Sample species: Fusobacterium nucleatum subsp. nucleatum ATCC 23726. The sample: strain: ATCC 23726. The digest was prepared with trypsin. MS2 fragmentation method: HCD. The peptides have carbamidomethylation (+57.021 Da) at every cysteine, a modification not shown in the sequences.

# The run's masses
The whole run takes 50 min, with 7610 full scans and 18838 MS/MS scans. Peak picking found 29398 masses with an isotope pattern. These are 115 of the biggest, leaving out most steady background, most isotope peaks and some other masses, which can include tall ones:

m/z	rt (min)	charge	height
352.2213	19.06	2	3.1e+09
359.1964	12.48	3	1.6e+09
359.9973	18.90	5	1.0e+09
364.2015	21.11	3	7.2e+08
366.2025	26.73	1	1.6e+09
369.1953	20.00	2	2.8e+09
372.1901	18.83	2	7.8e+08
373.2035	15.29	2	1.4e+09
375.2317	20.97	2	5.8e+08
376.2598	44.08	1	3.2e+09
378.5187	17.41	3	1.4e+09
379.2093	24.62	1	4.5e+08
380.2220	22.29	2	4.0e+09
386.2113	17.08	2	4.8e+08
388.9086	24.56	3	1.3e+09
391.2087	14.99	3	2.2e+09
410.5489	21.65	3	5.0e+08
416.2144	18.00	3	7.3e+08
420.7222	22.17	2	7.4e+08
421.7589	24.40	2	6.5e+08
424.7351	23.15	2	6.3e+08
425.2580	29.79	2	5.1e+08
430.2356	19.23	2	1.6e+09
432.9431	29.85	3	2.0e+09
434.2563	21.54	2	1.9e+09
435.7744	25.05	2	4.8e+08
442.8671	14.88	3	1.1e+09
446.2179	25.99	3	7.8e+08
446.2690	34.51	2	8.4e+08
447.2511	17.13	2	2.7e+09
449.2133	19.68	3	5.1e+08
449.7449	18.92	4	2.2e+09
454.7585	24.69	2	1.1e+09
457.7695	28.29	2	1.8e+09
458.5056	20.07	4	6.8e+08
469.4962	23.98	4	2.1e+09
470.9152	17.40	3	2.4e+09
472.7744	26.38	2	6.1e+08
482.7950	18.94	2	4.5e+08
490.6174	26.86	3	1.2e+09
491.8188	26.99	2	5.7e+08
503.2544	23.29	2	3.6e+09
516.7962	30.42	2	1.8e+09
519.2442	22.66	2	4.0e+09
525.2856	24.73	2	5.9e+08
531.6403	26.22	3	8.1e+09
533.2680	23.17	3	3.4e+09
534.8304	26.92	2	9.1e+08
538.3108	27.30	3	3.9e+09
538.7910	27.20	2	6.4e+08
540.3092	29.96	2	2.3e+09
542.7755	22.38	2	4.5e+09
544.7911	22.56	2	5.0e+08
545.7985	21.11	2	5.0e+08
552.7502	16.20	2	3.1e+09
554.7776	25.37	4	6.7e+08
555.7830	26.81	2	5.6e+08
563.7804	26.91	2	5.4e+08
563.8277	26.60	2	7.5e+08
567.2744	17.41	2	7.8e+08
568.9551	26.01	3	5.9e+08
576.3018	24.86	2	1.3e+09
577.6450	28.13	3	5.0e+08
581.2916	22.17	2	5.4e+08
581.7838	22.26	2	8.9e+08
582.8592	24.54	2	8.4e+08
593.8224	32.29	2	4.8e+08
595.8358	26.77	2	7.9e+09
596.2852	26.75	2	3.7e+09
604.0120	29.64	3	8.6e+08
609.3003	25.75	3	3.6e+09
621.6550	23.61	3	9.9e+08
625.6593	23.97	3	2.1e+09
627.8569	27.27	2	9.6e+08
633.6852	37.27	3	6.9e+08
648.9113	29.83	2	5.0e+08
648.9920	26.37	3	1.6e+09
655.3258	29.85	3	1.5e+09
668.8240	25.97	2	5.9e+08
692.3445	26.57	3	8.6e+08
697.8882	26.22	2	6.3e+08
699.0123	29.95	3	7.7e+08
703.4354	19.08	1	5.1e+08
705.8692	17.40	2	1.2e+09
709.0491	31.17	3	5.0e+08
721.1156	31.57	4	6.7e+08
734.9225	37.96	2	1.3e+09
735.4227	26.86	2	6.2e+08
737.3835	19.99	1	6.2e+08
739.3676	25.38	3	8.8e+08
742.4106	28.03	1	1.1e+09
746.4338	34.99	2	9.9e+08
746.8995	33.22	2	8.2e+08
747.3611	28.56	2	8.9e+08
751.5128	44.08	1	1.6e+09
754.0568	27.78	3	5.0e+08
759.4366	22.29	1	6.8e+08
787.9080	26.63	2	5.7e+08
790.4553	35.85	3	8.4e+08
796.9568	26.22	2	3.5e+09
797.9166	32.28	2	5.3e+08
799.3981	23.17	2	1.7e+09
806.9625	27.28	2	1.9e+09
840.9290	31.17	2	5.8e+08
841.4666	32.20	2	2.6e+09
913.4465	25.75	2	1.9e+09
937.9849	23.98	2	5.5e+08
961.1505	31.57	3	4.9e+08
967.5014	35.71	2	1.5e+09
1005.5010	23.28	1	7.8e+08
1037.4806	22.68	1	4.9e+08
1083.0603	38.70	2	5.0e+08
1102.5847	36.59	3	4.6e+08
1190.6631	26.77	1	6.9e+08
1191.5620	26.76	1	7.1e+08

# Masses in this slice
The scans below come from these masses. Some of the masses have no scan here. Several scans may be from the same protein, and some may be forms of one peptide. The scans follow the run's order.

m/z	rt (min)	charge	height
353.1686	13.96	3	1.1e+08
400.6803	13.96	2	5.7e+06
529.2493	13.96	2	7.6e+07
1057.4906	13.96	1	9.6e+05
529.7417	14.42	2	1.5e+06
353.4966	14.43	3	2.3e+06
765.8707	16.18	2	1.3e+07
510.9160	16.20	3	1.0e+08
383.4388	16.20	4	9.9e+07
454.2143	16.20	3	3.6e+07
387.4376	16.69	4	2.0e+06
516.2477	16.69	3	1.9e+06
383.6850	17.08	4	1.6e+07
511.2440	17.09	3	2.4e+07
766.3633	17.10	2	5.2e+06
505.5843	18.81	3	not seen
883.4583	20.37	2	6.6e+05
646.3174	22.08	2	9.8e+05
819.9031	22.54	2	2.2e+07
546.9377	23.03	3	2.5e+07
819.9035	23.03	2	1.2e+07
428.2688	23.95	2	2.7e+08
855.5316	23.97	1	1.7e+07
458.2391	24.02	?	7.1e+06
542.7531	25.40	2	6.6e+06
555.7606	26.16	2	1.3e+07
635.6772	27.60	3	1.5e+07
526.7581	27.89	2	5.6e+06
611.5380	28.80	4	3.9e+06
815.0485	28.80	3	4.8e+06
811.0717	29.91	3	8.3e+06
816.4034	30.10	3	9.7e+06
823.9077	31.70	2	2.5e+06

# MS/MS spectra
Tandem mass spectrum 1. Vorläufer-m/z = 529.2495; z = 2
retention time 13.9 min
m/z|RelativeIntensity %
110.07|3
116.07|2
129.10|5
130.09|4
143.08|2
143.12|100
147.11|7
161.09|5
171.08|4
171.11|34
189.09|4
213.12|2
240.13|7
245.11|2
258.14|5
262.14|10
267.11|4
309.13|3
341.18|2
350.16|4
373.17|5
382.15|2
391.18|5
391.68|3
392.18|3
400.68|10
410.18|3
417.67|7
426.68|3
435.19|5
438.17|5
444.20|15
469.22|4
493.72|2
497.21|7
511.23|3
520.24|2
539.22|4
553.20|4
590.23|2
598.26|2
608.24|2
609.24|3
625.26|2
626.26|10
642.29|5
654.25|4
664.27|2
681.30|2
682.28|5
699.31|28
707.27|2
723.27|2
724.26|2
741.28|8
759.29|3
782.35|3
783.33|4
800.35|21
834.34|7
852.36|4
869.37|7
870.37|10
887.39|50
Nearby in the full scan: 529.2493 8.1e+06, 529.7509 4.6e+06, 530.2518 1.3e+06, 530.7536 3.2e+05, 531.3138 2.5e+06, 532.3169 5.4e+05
Call: GLSTGNHEDK (0.99)
Annotated peaks:
110.07	H immonium
129.10	y1-H2O
130.09	y1-NH3
143.12	a2
147.11	y1
161.09	internal-ST-CO
171.08	internal-ST-H2O
171.11	b2
189.09	internal-ST
240.13	b3-H2O
245.11	y2-NH3
258.14	b3
262.14	y2
267.11	internal-HE
309.13	internal-GNH
341.18	b4-H2O
350.16	y6++
373.17	y3-H2O
391.18	y3
391.68	y7-H2O++
400.68	y7++
410.18	internal-TGNH
435.19	y8-H2O++
438.17	internal-GNHE
444.20	y8++
520.24	precursor-H2O++
625.26	y5-NH3
642.29	y5
681.30	y6-H2O
682.28	y6-NH3
699.31	y6
782.35	y7-H2O
783.33	y7-NH3
800.35	y7
869.37	y8-H2O
870.37	y8-NH3
887.39	y8

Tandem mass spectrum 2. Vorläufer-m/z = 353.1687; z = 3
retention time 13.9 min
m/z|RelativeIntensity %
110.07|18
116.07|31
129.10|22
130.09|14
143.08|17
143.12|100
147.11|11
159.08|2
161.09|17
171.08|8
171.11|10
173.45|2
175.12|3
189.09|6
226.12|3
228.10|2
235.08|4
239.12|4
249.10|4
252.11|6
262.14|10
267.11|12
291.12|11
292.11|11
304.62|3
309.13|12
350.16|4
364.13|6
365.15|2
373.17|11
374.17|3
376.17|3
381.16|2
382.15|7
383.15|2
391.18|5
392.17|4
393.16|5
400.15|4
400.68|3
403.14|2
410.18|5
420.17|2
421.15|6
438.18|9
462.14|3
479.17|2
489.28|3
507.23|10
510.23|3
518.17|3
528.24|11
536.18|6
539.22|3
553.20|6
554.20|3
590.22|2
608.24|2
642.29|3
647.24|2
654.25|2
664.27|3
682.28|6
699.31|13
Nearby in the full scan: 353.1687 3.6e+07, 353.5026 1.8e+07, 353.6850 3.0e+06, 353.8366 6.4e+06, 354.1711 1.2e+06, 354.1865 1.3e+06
The same neutral mass as scan 1, at another charge and at about the same time. The peaks in common include scan 1's b2, y1, y2, y3, y5, y6, y6++ and y7++.
Call: GLSTGNHEDK (0.99)
Annotated peaks:
110.07	H immonium
129.10	y1-H2O
130.09	y1-NH3
143.12	a2
147.11	y1
159.08	internal-TG
161.09	internal-ST-CO
171.08	internal-ST-H2O
171.11	b2
189.09	internal-ST
239.12	internal-HE-CO
249.10	internal-HE-H2O
252.11	internal-NH
262.14	y2
267.11	internal-HE
309.13	internal-GNH
350.16	y6++
373.17	y3-H2O
381.16	internal-NHE
391.18	y3
392.17	y7-NH3++
400.68	y7++
410.18	internal-TGNH
438.18	internal-GNHE
510.23	y4-H2O
528.24	y4
642.29	y5
682.28	y6-NH3
699.31	y6

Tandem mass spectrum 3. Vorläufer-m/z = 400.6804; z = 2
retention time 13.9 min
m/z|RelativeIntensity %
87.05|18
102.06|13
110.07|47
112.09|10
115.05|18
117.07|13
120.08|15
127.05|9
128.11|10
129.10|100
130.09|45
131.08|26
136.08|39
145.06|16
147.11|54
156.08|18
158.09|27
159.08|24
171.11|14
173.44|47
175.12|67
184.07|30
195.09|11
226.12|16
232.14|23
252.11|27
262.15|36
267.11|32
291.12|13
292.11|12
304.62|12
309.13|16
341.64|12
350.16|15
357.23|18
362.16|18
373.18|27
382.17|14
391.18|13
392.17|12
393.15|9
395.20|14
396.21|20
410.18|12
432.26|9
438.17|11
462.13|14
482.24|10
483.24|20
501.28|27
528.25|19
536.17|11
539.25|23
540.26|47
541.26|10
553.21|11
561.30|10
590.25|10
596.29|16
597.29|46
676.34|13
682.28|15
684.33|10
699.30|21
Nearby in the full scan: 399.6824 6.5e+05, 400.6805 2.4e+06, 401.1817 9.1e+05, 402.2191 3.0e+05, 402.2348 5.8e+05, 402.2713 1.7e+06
Compared with scan 2, the neutral mass is about 257.14 Da lighter. The two peak together, so the shorter may have broken off the longer in the ion source. The peaks in common include that scan's y1, y3, y4, y6 and y6++.
Call: TGNHEDK (0.95)
Annotated peaks:
87.05	N immonium
102.06	E immonium
110.07	H immonium
129.10	y1-H2O
130.09	y1-NH3
131.08	a2
147.11	y1
159.08	b2
309.13	internal-GNH
341.64	y6-NH3++
350.16	y6++
373.18	y3-H2O
391.18	y3
392.17	precursor-NH3++
393.15	b4-NH3
410.18	b4
438.17	internal-GNHE
528.25	y4
682.28	y6-NH3
699.30	y6

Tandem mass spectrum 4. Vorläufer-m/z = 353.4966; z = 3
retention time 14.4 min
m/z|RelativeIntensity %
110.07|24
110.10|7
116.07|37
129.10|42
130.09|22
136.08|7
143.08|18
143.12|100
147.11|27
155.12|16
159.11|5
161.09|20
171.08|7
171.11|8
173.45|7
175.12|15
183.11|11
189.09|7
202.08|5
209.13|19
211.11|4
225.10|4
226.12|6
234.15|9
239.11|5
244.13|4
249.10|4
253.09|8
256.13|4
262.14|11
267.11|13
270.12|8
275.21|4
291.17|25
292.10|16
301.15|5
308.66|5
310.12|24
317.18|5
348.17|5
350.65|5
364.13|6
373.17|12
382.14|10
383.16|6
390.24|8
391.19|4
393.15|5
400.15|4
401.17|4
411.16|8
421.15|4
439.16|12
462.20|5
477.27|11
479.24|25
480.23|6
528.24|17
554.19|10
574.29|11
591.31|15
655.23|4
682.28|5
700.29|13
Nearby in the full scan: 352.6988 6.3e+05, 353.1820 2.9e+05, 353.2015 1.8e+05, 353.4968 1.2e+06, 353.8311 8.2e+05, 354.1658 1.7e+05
Relative to scan 1, the neutral mass is about 0.98 Da heavier. The peaks in common include scan 1's b2, y1, y2 and y3. Shifted by that mass, divided by the ion's charge: that scan's y6 to 700.29, y6++ to 350.65, y7++ to 401.17.
Call: GLSTGN(deam)HEDK (0.98)
Annotated peaks:
110.07	H immonium
129.10	y1-H2O
130.09	y1-NH3
143.12	a2
147.11	y1
171.11	b2
244.13	y2-H2O
262.14	y2
310.12	internal-GN(deam)H
350.65	y6++
364.13	internal-N(deam)HE-H2O
373.17	y3-H2O
382.14	internal-N(deam)HE
391.19	y3
401.17	y7++
411.16	internal-TGN(deam)H
439.16	internal-GN(deam)HE
528.24	y4
682.28	y6-H2O
700.29	y6

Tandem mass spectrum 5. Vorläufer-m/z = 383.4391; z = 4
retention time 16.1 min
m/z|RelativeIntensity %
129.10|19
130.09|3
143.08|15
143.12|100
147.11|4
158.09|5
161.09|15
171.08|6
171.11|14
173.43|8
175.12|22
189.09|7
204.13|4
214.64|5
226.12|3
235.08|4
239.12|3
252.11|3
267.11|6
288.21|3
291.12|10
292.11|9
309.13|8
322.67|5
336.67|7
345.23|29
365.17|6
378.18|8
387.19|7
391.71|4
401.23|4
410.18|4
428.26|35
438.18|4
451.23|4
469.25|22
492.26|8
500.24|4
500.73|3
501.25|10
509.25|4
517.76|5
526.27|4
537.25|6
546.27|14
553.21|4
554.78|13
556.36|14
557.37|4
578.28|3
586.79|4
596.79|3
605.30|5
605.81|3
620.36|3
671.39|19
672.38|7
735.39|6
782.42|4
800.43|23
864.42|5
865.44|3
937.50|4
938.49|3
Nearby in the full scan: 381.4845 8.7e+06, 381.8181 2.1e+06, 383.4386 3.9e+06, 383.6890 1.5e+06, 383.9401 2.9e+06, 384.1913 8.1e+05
Against scan 1, this peptide measures about 473.24 Da heavier. Recurring here: scan 1's b2. Shifted by that mass, divided by the ion's charge: that scan's y1 to 620.36 (y5 here), y2 to 735.39 (y6 here), y3 to 864.42 (y7 here), y6++ to 586.79 (y10++ here).
Call: GLSTGNHEDKM(ox)GIR (0.99)
Annotated peaks:
143.12	a2
158.09	y1-NH3
171.11	b2
175.12	y1
288.21	y2
309.13	internal-GNH
345.23	y3
410.18	internal-TGNH
428.26	y4-CH4SO
469.25	y8-CH4SO++
492.26	y4
501.25	y8++
554.78	y10-CH4SO++
556.36	y5-CH4SO
586.79	y10++
620.36	y5
671.39	y6-CH4SO
735.39	y6
800.43	y7-CH4SO
864.42	y7

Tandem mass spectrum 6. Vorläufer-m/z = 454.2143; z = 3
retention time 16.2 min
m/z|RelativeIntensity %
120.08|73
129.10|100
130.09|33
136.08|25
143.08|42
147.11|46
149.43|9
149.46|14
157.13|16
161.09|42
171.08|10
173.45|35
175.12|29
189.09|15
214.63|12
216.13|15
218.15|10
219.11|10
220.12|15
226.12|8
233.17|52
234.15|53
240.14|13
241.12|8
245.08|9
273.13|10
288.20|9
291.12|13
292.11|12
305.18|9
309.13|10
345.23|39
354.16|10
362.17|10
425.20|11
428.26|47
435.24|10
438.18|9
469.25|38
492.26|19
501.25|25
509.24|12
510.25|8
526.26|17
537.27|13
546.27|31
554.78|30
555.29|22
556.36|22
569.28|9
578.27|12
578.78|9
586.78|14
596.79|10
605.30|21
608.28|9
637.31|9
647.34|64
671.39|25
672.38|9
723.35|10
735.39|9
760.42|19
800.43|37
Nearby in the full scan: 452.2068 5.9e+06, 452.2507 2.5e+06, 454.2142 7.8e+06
Relative to scan 5, the neutral mass is about 170.11 Da lighter. The two peak together, so the shorter may have broken off the longer in the ion source. The peaks in common include that scan's y1, y2, y3, y4, y6, y8++ and y10++.
Call: STGNHEDKM(ox)GIR (0.99)
Annotated peaks:
161.09	a2
171.08	b2-H2O
175.12	y1
189.09	b2
288.20	y2
345.23	y3
425.20	y11+++
428.26	y4-CH4SO
469.25	y8-CH4SO++
492.26	y4
501.25	y8++
556.36	y5-CH4SO
578.27	y10-NH3++
586.78	y10++
637.31	y11++
671.39	y6-CH4SO
735.39	y6
800.43	y7-CH4SO

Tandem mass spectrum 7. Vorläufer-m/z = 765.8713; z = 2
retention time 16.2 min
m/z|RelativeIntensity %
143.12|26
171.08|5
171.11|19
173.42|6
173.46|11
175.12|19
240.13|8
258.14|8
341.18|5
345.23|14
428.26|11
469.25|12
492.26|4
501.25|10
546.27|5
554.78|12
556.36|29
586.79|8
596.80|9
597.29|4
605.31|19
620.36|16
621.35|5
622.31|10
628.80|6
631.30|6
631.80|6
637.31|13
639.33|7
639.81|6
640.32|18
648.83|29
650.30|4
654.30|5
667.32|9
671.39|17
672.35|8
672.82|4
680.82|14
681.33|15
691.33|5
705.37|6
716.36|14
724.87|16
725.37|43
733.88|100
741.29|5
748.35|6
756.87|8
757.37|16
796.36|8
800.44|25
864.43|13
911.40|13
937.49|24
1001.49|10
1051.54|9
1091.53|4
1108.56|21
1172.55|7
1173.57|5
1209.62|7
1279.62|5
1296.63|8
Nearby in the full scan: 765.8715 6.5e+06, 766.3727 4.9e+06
Same neutral mass as scan 5, at another charge and at about the same time. Recurring here: scan 5's b2, y1, y3, y4, y5, y7, y8++ and y10++.
Call: GLSTGNHEDKM(ox)GIR (0.99)
Annotated peaks:
143.12	a2
171.11	b2
175.12	y1
240.13	b3-H2O
258.14	b3
341.18	b4-H2O
345.23	y3
428.26	y4-CH4SO
469.25	y8-CH4SO++
492.26	y4
501.25	y8++
554.78	y10-CH4SO++
556.36	y5-CH4SO
586.79	y10++
605.31	y11-CH4SO++
620.36	y5
628.80	y11-NH3++
637.31	y11++
639.33	a7
648.83	y12-CH4SO++
650.30	b7-NH3
667.32	b7
671.39	y6-CH4SO
680.82	y12++
681.33	y12++ isotope
733.88	precursor-CH4SO++
756.87	precursor-H2O++
757.37	precursor-NH3++
796.36	b8
800.44	y7-CH4SO
864.43	y7
911.40	b9
937.49	y8-CH4SO
1001.49	y8
1051.54	y9-CH4SO
1108.56	y10-CH4SO
1172.55	y10

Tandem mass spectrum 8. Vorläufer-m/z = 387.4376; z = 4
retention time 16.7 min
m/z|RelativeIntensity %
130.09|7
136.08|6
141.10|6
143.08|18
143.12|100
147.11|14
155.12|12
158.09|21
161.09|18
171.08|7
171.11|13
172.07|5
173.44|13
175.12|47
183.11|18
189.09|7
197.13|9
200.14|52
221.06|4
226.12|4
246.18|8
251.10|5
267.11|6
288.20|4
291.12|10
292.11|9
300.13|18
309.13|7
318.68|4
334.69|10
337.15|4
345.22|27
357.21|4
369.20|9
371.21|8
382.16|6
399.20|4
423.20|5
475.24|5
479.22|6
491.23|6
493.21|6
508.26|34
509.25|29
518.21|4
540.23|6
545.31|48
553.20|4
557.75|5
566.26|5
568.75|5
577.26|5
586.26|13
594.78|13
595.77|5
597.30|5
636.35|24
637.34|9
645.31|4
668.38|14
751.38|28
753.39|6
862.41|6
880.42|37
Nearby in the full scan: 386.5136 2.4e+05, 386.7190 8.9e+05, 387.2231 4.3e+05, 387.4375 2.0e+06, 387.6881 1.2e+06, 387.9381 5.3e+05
Compared with scan 7, the neutral mass is about 15.99 Da heavier. Shared peaks include that scan's b2, y1 and y3. Moved by the same mass, divided by the ion's charge: scan 7's y4 to 508.26, y5 to 636.35, y7 to 880.42, y8++ to 509.25, y10++ to 594.78.
Call: GLSTGNHEDKM(diox)GIR (0.90)
Annotated peaks:
143.12	a2
158.09	y1-NH3
161.09	internal-ST-CO
171.08	internal-ST-H2O
171.11	b2
172.07	internal-GN
175.12	y1
189.09	internal-ST
221.06	internal-M(diox)G
267.11	internal-HE
288.20	y2
309.13	internal-GNH
318.68	y5++
345.22	y3
491.23	y4-NH3
508.26	y4
509.25	y8++
557.75	y9-NH3++
566.26	y9++
586.26	y10-NH3++
594.78	y10++
636.35	y5
645.31	y11++
751.38	y6
862.41	y7-H2O
880.42	y7

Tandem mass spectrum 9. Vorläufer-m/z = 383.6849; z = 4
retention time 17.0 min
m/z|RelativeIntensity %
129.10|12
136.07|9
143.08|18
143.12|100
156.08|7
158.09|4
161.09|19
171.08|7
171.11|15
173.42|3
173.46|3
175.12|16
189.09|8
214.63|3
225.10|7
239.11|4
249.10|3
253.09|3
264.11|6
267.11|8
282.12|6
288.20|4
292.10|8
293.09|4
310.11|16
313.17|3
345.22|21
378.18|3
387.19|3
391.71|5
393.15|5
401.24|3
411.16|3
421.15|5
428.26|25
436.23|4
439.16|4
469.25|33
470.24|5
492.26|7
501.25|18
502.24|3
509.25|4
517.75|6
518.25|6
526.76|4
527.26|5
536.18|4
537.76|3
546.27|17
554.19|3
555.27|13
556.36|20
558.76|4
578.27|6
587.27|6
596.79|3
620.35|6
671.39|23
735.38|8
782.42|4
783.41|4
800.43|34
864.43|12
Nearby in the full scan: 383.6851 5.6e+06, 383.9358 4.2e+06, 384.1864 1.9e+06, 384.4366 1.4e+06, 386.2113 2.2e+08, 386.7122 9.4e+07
Against scan 7, the neutral mass is about 0.98 Da heavier. The peaks in common include that scan's b2, y1, y3, y4, y5, y7 and y8++. Moved by the same mass, divided by the ion's charge: that scan's y10++ to 587.27.
Call: GLSTGN(deam)HEDKM(ox)GIR (0.98)
Annotated peaks:
143.12	a2
158.09	y1-NH3
171.11	b2
175.12	y1
288.20	y2
310.11	internal-GN(deam)H
345.22	y3
428.26	y4-CH4SO
469.25	y8-CH4SO++
492.26	y4
501.25	y8++
555.27	y10-CH4SO++
556.36	y5-CH4SO
558.76	y9++
578.27	y10-H2O++
587.27	y10++
620.35	y5
671.39	y6-CH4SO
735.38	y6
800.43	y7-CH4SO
864.43	y7

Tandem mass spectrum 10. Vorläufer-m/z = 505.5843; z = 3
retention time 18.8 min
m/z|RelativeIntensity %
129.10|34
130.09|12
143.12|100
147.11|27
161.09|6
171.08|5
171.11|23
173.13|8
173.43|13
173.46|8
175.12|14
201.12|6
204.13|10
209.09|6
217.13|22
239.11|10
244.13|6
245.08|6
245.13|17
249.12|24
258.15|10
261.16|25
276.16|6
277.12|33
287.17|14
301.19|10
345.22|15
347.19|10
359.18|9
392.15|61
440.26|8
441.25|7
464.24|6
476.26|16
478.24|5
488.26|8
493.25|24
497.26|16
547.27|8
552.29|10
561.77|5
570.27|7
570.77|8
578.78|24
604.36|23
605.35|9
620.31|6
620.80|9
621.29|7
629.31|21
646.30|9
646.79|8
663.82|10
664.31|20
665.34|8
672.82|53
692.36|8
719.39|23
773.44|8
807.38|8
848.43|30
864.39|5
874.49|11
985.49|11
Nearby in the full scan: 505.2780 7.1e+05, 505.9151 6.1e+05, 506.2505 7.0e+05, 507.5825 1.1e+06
Relative to scan 5, the neutral mass is about 16.00 Da lighter. Recurring here: scan 5's b2, y1 and y3. Shifted by that mass, divided by the ion's charge: scan 5's y4 to 476.26, y5 to 604.36, y6 to 719.39, y7 to 848.43, y8++ to 493.25.
Call: GLSTGNHEDKMGIR (0.99)
Annotated peaks:
143.12	a2
171.11	b2
173.13	internal-LS-CO
175.12	y1
201.12	internal-LS
245.08	internal-ED
258.15	b3
345.22	y3
476.26	y4
493.25	y8++
570.27	y10-NH3++
570.77	y10-NH3++ isotope
578.78	y10++
604.36	y5
620.31	y11-H2O++
620.80	y11-NH3++
629.31	y11++
663.82	y12-H2O++
664.31	y12-NH3++
672.82	y12++
719.39	y6
848.43	y7
985.49	y8

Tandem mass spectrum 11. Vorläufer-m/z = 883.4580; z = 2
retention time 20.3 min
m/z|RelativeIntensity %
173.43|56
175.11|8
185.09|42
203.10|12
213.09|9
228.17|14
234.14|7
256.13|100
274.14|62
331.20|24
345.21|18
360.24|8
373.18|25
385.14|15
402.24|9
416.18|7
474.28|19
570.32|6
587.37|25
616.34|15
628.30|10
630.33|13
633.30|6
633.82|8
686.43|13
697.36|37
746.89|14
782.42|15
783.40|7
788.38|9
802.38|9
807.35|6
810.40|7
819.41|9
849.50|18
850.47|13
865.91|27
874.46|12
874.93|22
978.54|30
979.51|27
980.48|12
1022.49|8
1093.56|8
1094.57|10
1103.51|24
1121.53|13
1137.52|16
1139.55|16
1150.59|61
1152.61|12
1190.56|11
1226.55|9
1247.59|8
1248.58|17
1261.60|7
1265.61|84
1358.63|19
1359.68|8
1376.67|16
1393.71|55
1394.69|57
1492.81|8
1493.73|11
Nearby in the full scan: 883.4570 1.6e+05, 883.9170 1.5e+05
Call: TTAVKDGDEYVLNGRK (0.99)
Annotated peaks:
175.11	a2
185.09	b2-H2O
203.10	b2
228.17	internal-VK
256.13	b3-H2O
274.14	b3
360.24	y3
416.18	internal-KDGD
474.28	y4
587.37	y5
616.34	b6
633.30	y11++
686.43	y6
697.36	y12++
746.89	y13++
782.42	y14++
788.38	b8
810.40	b15++
849.50	y7
874.46	precursor-H2O++
874.93	precursor-NH3++
978.54	y8
1093.56	y9
1150.59	y10
1247.59	y11-H2O
1248.58	y11-NH3
1265.61	y11
1376.67	y12-NH3
1393.71	y12

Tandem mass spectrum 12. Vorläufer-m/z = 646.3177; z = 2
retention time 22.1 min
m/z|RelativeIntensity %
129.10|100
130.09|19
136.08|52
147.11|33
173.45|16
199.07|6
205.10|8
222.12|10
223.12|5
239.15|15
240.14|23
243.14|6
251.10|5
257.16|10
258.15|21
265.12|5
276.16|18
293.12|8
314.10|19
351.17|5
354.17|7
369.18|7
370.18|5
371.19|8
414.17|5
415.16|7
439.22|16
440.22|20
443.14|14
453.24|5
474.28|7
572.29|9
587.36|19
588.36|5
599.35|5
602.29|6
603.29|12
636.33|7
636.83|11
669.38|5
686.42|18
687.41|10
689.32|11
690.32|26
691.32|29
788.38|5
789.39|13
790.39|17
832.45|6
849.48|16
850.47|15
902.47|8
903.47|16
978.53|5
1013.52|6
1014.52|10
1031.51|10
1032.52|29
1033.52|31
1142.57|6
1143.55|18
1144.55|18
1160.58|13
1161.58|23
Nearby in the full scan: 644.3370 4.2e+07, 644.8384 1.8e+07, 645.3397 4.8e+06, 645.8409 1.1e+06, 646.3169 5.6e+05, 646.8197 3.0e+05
Compared with scan 11, the neutral mass is about 474.28 Da lighter. Recurring here: that scan's y4, y5, y6, y7 and y8. Shifted by that mass: scan 11's b8 to 314.10 (b3 here).
Call: (+26)-DGDEYVLNGRK (0.85)
Annotated peaks:
129.10	y1-H2O
130.09	y1-NH3
136.08	Y immonium
147.11	y1
199.07	b2
314.10	b3
443.14	b4
474.28	y4
587.36	y5
686.42	y6
849.48	y7
978.53	y8

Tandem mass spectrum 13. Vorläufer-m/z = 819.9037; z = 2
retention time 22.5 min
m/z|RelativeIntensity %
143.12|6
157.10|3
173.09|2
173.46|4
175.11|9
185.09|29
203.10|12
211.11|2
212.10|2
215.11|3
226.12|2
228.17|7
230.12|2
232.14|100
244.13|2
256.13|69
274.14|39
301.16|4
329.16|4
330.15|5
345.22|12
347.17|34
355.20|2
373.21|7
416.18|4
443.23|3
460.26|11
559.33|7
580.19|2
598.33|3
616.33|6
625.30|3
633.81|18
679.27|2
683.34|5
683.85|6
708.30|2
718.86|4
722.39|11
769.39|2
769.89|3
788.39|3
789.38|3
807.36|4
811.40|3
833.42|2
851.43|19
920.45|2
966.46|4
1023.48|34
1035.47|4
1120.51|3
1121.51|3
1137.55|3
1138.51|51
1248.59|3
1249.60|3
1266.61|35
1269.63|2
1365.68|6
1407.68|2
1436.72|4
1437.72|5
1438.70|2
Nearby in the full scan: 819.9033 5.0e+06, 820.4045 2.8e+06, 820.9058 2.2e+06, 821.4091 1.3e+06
Compared with scan 11, this peptide measures about 127.11 Da lighter. Shared peaks include that scan's b2, b3, b6 and b8. Shifted by that mass: scan 11's y4 to 347.17 (y3 here), y5 to 460.26 (y4 here), y6 to 559.33 (y5 here), y7 to 722.39 (y6 here), y8 to 851.43 (y7 here).
Call: TTAVKDGDEYVLN(deam)GR (0.99)
Annotated peaks:
173.09	internal-TA
185.09	b2-H2O
203.10	b2
215.11	y2-NH3
228.17	internal-VK
232.14	y2
244.13	internal-KD
256.13	b3-H2O
274.14	b3
329.16	y3-H2O
330.15	y3-NH3
345.22	a4
347.17	y3
355.20	b4-H2O
373.21	b4
416.18	internal-KDGD
443.23	y4-NH3
460.26	y4
559.33	y5
598.33	b6-H2O
616.33	b6
625.30	y11-NH3++
633.81	y11++
683.34	y12++
683.85	y12++ isotope
718.86	y13++
722.39	y6
769.39	y14++
769.89	y14++ isotope
788.39	b8
811.40	precursor-NH3++
833.42	y7-H2O
851.43	y7
966.46	y8
1023.48	y9
1120.51	y10-H2O
1121.51	y10-H2O isotope
1138.51	y10
1248.59	y11-H2O
1249.60	y11-H2O isotope
1266.61	y11
1365.68	y12
1407.68	b13
1436.72	y13
1437.72	y13 isotope

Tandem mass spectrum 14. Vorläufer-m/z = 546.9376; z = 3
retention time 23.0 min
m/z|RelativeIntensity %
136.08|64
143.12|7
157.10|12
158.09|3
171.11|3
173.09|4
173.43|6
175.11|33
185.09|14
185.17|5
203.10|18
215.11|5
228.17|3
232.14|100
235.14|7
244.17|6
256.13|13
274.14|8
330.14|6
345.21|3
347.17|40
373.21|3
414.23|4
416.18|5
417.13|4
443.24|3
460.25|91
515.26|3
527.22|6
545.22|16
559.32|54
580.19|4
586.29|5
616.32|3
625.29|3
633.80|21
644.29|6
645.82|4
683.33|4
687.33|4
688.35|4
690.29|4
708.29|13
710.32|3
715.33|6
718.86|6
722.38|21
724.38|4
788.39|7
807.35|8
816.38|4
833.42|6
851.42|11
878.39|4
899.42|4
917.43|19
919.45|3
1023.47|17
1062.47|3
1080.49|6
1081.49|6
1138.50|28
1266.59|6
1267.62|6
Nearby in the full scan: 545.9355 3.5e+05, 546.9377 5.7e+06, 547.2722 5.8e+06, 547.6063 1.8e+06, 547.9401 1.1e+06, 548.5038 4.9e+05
The same neutral mass as scan 13, in a different charge state. Recurring here: scan 13's y6, y7, y9, y10, y11, y11++, y12++ and y13++.
Call: TTAVKDGDEYVLN(deam)GR (0.99)
Annotated peaks:
136.08	Y immonium
143.12	internal-AV-CO
158.09	y1-NH3
171.11	internal-AV
173.09	internal-TA
175.11	a2
185.09	b2-H2O
203.10	b2
215.11	y2-NH3
228.17	internal-VK
232.14	y2
256.13	b3-H2O
274.14	b3
330.14	y3-NH3
345.21	a4
347.17	y3
373.21	b4
416.18	internal-KDGD
417.13	internal-DGDE
460.25	y4
559.32	y5
616.32	b6
625.29	y11-NH3++
633.80	y11++
683.33	y12++
718.86	y13++
722.38	y6
788.39	b8
833.42	y7-H2O
851.42	y7
899.42	b9-H2O
917.43	b9
1023.47	y9
1062.47	b10-H2O
1080.49	b10
1081.49	b10 isotope
1138.50	y10
1266.59	y11

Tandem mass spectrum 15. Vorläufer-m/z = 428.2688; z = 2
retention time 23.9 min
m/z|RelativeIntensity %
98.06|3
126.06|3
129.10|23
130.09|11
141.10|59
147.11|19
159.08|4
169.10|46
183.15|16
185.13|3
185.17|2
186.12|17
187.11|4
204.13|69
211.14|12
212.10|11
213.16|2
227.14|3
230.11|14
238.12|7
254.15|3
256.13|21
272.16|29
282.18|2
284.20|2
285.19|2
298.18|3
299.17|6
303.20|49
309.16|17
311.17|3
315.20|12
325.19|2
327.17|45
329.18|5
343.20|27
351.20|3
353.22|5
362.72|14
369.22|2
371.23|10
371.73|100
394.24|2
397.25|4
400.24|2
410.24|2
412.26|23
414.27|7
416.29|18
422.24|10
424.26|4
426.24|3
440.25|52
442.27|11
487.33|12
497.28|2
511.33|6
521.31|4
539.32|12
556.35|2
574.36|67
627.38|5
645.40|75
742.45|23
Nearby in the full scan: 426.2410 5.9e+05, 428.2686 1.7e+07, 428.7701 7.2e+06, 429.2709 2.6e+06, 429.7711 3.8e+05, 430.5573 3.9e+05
Call: IPASALVGK (0.99)
Annotated peaks:
129.10	y1-H2O
130.09	y1-NH3
141.10	internal-PA-CO
147.11	y1
159.08	internal-AS
169.10	internal-PA
183.15	a2
185.13	internal-AL
185.17	internal-LV-CO
186.12	y2-H2O
187.11	y2-NH3
204.13	y2
211.14	b2
212.10	internal-ASA-H2O
213.16	internal-LV
230.11	internal-ASA
238.12	internal-PAS-H2O
254.15	internal-SAL-H2O
256.13	internal-PAS
272.16	internal-SAL
282.18	b3
284.20	internal-ALV
285.19	y3-H2O
303.20	y3
327.17	internal-PASA
343.20	internal-ASAL
351.20	b4-H2O
362.72	y8-H2O++
371.23	internal-SALV
371.73	y8++
412.26	a5
416.29	y4
422.24	b5-H2O
440.25	b5
487.33	y5
539.32	internal-PASALV
556.35	y6-H2O
574.36	y6
627.38	y7-H2O
645.40	y7
742.45	y8

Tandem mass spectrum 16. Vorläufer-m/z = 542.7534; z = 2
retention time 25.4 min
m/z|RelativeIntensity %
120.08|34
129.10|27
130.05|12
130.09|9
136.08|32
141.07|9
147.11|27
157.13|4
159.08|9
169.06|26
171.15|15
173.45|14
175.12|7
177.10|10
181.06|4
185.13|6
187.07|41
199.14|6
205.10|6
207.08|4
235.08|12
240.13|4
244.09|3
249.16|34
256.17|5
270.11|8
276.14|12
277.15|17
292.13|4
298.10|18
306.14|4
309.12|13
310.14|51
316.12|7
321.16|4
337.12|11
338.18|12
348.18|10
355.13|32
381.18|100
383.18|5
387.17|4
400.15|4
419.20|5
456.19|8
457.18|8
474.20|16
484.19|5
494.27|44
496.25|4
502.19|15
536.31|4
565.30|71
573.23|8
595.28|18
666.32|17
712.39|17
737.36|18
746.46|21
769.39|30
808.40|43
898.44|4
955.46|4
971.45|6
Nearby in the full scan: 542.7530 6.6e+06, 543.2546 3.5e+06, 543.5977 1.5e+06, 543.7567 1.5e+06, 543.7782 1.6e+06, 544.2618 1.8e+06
Call: EGEGFAIAM(diox)K (0.90)
Annotated peaks:
120.08	F immonium
129.10	y1-H2O
130.09	y1-NH3
147.11	y1
157.13	internal-AI-CO
159.08	a2
169.06	b2-H2O
177.10	internal-GF-CO
185.13	internal-AI
187.07	b2
205.10	internal-GF
207.08	internal-AM(diox)-CO
235.08	internal-AM(diox)
244.09	internal-GEG
256.17	internal-AIA
276.14	internal-GFA
292.13	y2-H2O
298.10	b3-H2O
310.14	y2
348.18	y6-NH3++
355.13	b4-H2O
381.18	y3
419.20	internal-AIAM(diox)
494.27	y4
502.19	b5-H2O
565.30	y5
573.23	b6-H2O
769.39	y7
898.44	y8
955.46	y9

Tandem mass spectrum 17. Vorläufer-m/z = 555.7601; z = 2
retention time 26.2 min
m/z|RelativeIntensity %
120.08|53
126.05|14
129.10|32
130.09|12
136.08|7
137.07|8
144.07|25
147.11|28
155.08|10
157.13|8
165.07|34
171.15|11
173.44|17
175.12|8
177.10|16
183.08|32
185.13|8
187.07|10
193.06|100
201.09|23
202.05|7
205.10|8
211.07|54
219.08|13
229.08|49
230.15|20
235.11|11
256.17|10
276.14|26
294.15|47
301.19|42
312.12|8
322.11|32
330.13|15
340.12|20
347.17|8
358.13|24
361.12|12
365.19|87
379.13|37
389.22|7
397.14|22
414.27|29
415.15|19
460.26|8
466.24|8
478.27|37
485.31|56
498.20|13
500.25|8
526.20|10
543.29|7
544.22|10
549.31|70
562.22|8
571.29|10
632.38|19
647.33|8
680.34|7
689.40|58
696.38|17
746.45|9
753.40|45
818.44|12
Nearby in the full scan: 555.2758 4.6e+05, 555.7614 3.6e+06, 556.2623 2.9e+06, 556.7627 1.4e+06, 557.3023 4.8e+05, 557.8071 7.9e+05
Call: (ac)-EGEGFAIAM(ox)K (0.75)
Annotated peaks:
120.08	F immonium
129.10	y1-H2O
130.09	y1-NH3
144.07	a1
147.11	y1
157.13	internal-AI-CO
177.10	internal-GF-CO
185.13	internal-AI
187.07	internal-GE
201.09	a2
205.10	internal-GF
211.07	b2-H2O
219.08	internal-AM(ox)
229.08	b2
230.15	y2-CH4SO
256.17	internal-AIA
276.14	internal-GFA
294.15	y2
301.19	y3-CH4SO
330.13	a3
340.12	b3-H2O
347.17	y3-H2O
358.13	b3
365.19	y3
389.22	internal-GFAI
397.14	b4-H2O
414.27	y4-CH4SO
415.15	b4
478.27	y4
485.31	y5-CH4SO
549.31	y5
562.22	b5
632.38	y6-CH4SO
689.40	y7-CH4SO
696.38	y6
753.40	y7
818.44	y8-CH4SO

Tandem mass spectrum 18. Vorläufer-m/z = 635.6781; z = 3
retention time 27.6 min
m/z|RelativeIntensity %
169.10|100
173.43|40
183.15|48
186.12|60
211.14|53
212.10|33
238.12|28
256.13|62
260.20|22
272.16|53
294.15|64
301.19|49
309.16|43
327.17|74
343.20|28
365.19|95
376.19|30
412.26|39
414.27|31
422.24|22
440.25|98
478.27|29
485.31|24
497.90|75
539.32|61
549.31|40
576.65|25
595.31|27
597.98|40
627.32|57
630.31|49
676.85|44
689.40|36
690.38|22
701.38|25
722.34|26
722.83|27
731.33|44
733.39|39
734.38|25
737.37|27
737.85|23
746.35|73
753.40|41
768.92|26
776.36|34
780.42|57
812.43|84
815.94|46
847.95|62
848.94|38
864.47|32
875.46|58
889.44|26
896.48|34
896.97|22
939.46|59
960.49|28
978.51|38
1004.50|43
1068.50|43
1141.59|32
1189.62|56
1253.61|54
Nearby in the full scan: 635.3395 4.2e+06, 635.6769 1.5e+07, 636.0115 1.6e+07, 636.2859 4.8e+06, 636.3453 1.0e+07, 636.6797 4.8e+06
Against scan 15, the neutral mass is about 1049.49 Da heavier. Shared peaks include that scan's b2 and b5. Moved by the same mass, divided by the ion's charge: that scan's y2 to 1253.61 (y12 here), y8++ to 896.48 (y18++ here).
Call: IPASALVGKEGEGFAIAM(ox)K (0.99)
Annotated peaks:
183.15	a2
211.14	b2
238.12	internal-PAS-H2O
256.13	internal-PAS
272.16	internal-SAL
294.15	y2
301.19	y3-CH4SO
327.17	internal-PASA
343.20	internal-ASAL
365.19	y3
412.26	a5
422.24	b5-H2O
440.25	b5
478.27	y4
485.31	y5-CH4SO
539.32	internal-PASALV
549.31	y5
595.31	y12-CH4SO++
597.98	y18+++
627.32	y12++
676.85	y13++
689.40	y7-CH4SO
733.39	y14++
753.40	y7
768.92	y15++
812.43	y16++
847.95	y17++
896.48	y18++
939.46	y9
1004.50	y10-CH4SO
1068.50	y10
1253.61	y12

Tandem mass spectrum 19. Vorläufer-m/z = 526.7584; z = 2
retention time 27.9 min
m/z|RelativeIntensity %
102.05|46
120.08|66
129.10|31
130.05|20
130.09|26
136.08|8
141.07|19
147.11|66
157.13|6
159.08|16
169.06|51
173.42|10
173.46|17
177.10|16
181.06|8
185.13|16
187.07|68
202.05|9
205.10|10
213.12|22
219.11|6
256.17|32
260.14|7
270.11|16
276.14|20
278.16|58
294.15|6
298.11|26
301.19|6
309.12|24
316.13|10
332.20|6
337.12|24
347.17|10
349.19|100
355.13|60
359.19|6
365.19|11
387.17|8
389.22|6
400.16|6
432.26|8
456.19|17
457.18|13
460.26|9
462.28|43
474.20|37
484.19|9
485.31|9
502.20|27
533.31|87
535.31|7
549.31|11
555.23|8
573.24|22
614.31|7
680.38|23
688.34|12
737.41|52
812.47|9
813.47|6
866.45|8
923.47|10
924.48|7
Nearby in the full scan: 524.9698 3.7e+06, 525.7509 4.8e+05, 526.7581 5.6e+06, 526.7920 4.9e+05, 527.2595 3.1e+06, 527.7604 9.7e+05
Relative to scan 16, the neutral mass is about 31.99 Da lighter. Recurring here: that scan's b2 and y1. Moved by the same mass: that scan's y2 to 278.16, y3 to 349.19, y4 to 462.28, y5 to 533.31, y7 to 737.41.
Call: EGEGFAIAMK (0.99)
Annotated peaks:
102.05	a1
120.08	F immonium
129.10	y1-H2O
130.09	y1-NH3
147.11	y1
157.13	internal-AI-CO
159.08	a2
169.06	b2-H2O
177.10	internal-GF-CO
185.13	internal-AI
187.07	b2
205.10	internal-GF
219.11	internal-FA
256.17	internal-AIA
260.14	y2-H2O
276.14	internal-GFA
278.16	y2
298.11	b3-H2O
332.20	internal-FAI
349.19	y3
355.13	b4-H2O
389.22	internal-GFAI
462.28	y4
502.20	b5-H2O
533.31	y5
573.24	b6-H2O
680.38	y6
737.41	y7
866.45	y8
923.47	y9

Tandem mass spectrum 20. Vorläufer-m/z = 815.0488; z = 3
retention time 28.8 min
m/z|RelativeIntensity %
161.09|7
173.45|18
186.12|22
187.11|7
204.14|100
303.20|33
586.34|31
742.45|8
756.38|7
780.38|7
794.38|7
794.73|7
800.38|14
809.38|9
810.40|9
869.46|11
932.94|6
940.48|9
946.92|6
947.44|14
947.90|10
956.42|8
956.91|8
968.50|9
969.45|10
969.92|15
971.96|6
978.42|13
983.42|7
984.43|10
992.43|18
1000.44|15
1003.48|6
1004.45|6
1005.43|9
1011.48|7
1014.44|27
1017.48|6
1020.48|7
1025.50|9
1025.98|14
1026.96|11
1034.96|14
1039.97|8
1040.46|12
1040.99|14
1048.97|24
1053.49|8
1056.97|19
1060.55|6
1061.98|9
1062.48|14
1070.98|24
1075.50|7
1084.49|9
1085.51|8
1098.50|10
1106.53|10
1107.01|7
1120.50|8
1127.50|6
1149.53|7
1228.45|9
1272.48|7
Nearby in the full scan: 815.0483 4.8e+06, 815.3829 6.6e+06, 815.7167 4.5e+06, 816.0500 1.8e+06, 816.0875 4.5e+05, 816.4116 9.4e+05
Call: TSNTCDVVLEDCRIPASALVGK with a calcium ion in place of two protons (+37.947 Da) (unlocalised) (0.40)
Annotated peaks:
161.09	a2
186.12	y2-H2O
187.11	y2-NH3
204.14	y2
303.20	y3
586.34	y11++
742.45	y8
809.38	precursor-NH3+++
940.48	y17++
969.92	b17-H2O++
1005.43	b18-H2O++
1011.48	y18-H2O++
1014.44	b18++
1020.48	y18++
1061.98	b19-H2O++
1062.48	y19-NH3++
1070.98	b19++
1120.50	b20++
1272.48	b11

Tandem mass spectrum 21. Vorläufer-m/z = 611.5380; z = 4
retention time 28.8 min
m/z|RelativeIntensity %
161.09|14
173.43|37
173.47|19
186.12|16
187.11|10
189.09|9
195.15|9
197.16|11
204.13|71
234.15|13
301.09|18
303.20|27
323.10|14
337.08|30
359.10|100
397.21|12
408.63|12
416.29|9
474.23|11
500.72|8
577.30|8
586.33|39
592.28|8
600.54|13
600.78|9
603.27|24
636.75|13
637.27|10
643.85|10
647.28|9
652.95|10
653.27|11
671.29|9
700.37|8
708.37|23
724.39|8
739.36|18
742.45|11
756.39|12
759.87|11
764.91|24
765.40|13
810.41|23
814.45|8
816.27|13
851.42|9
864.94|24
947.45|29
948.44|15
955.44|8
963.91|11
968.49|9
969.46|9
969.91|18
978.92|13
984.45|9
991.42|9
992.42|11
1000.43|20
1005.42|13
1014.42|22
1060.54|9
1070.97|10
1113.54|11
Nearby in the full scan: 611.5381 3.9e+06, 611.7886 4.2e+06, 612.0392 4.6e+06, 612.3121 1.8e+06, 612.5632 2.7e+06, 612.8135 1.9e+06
Against scan 15, the neutral mass is about 1587.60 Da heavier. The peaks in common include scan 15's y2, y3, y4 and y8.
Call: TSNTCDVVLEDCRIPASALVGK with a calcium ion in place of two protons (+37.947 Da) (unlocalised) (0.90)
Annotated peaks:
161.09	a2
186.12	y2-H2O
187.11	y2-NH3
189.09	b2
204.13	y2
303.20	y3
416.29	y4
586.33	y11++
643.85	y12++
708.37	y13++
742.45	y8
756.39	y14-NH3++
764.91	y14++
814.45	y15++
969.91	b17-H2O++
978.92	b17++
1005.42	b18-H2O++
1014.42	b18++
1070.97	b19++

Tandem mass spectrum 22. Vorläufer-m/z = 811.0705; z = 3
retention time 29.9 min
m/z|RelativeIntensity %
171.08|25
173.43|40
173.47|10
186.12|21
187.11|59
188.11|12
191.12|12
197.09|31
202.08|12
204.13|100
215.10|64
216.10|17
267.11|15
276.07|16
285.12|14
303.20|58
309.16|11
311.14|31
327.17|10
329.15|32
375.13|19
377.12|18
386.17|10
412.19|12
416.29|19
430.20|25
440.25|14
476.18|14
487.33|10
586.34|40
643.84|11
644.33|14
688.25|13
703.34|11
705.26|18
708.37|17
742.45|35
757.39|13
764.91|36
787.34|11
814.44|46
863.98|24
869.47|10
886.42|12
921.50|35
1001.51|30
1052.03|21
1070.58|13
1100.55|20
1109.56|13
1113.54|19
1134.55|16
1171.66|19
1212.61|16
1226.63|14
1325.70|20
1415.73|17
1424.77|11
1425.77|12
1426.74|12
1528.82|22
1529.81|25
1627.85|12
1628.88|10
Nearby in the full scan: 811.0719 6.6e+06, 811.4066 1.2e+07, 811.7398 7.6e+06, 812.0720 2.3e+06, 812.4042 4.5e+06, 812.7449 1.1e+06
Against scan 21, the neutral mass is about 11.93 Da lighter. The peaks in common include that scan's y3, y4, y8, y11++, y12++, y13++, y14++ and y15++.
Call: (+26)-TSNTCDVVLEDCRIPASALVGK (0.90)
Annotated peaks:
186.12	y2-H2O
187.11	a2
197.09	b2-H2O
202.08	internal-SN
204.13	y2
215.10	b2
276.07	internal-CD
303.20	y3
311.14	b3-H2O
327.17	internal-PASA
329.15	b3
375.13	internal-CDV
412.19	b4-H2O
416.29	y4
430.20	b4
440.25	internal-PASAL
476.18	internal-TCDV
487.33	y5
586.34	y11++
643.84	y12++
705.26	b6
708.37	y13++
742.45	y8
764.91	y14++
814.44	y15++
863.98	y16++
921.50	y17++
1001.51	y18++
1052.03	y19++
1100.55	y20-NH3++
1134.55	b21-NH3++
1171.66	y11
1415.73	y13
1528.82	y14

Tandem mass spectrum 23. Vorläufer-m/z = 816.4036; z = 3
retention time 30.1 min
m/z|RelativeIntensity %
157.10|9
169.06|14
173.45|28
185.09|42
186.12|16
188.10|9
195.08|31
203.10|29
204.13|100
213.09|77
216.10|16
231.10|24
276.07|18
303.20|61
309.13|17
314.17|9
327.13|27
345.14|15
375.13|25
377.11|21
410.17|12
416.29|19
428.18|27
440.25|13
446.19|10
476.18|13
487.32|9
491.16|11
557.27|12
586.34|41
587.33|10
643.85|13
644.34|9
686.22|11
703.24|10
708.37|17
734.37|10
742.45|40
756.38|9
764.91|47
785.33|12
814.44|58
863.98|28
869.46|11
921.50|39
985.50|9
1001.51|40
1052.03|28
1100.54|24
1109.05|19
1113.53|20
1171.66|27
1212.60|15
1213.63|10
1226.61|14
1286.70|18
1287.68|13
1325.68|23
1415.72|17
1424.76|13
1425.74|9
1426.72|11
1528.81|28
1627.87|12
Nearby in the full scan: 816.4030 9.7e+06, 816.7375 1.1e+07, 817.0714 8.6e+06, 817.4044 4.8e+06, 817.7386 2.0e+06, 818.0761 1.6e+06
Compared with scan 21, this peptide measures about 4.07 Da heavier. The peaks in common include scan 21's y3, y4, y8, y11++, y12++, y13++, y14++ and y15++.
Call: (ac)-TSNTCDVVLEDCRIPASALVGK (0.85)
Annotated peaks:
157.10	internal-VG
186.12	y2-H2O
188.10	internal-NT-CO
203.10	a2
204.13	y2
213.09	b2-H2O
216.10	internal-NT
231.10	b2
276.07	internal-CD
303.20	y3
314.17	internal-DVV
327.13	b3-H2O
345.14	b3
375.13	internal-CDV
377.11	internal-TCD
416.29	y4
428.18	b4-H2O
440.25	internal-PASAL
446.19	b4
476.18	internal-TCDV
487.32	y5
586.34	y11++
643.85	y12++
703.24	b6-H2O
708.37	y13++
742.45	y8
764.91	y14++
814.44	y15++
863.98	y16++
921.50	y17++
1001.51	y18++
1052.03	y19++
1100.54	y20-NH3++
1109.05	y20++
1113.53	b20-H2O++
1171.66	y11
1286.70	y12
1415.72	y13
1528.81	y14
1627.87	y15

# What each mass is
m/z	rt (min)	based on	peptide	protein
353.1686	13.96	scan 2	GLSTGNHEDK	acdA
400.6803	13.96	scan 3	TGNHEDK	acdA
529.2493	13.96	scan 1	GLSTGNHEDK	acdA
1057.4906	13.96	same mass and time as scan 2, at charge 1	GLSTGNHEDK	acdA
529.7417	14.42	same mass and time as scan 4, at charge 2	GLSTGN(deam)HEDK	acdA
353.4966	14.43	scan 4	GLSTGN(deam)HEDK	acdA
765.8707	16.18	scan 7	GLSTGNHEDKM(ox)GIR	acdA
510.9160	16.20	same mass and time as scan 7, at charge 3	GLSTGNHEDKM(ox)GIR	acdA
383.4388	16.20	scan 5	GLSTGNHEDKM(ox)GIR	acdA
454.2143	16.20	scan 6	STGNHEDKM(ox)GIR	acdA
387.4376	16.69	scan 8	GLSTGNHEDKM(diox)GIR	acdA
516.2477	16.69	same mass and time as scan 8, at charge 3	GLSTGNHEDKM(diox)GIR	acdA
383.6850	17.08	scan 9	GLSTGN(deam)HEDKM(ox)GIR	acdA
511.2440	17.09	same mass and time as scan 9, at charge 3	GLSTGN(deam)HEDKM(ox)GIR	acdA
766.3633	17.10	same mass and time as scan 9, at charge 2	GLSTGN(deam)HEDKM(ox)GIR	acdA
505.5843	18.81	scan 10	GLSTGNHEDKMGIR	acdA
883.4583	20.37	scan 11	TTAVKDGDEYVLNGRK	acdA
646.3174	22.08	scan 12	(+26)-DGDEYVLNGRK	acdA
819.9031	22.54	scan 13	TTAVKDGDEYVLN(deam)GR	acdA
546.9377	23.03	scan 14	TTAVKDGDEYVLN(deam)GR	acdA
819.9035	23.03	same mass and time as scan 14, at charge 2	TTAVKDGDEYVLN(deam)GR	acdA
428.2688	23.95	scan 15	IPASALVGK	acdA
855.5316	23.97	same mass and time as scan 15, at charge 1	IPASALVGK	acdA
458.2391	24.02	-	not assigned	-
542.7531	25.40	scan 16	EGEGFAIAM(diox)K	acdA
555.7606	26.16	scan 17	(ac)-EGEGFAIAM(ox)K (uncertain)	acdA, if the peptide is right
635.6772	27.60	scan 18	IPASALVGKEGEGFAIAM(ox)K	acdA
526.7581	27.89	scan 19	EGEGFAIAMK	acdA
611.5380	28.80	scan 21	TSNTCDVVLEDCRIPASALVGK, carrying a calcium ion in place of two protons (+37.947 Da) at an undetermined site	acdA
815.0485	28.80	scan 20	TSNTCDVVLEDCRIPASALVGK with a calcium ion in place of two protons (+37.947 Da); the site is not settled (only a guess)	acdA, if the peptide is right
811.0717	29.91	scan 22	(+26)-TSNTCDVVLEDCRIPASALVGK	acdA
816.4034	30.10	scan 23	(ac)-TSNTCDVVLEDCRIPASALVGK	acdA
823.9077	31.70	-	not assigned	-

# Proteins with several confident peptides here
- Scans 1, 2, 3, 4, 5, 6, 7, 8, 9, 10, 11, 12, 13, 14, 15, 16, 18, 19, 21, 22 and 23: 11 peptides of Acyl-CoA dehydrogenase, C-terminal domain protein (acdA, D5REL3). These scans cover residues 137-152 and 190-235 of its 378 residues. Scans 17 and 20 may belong here too.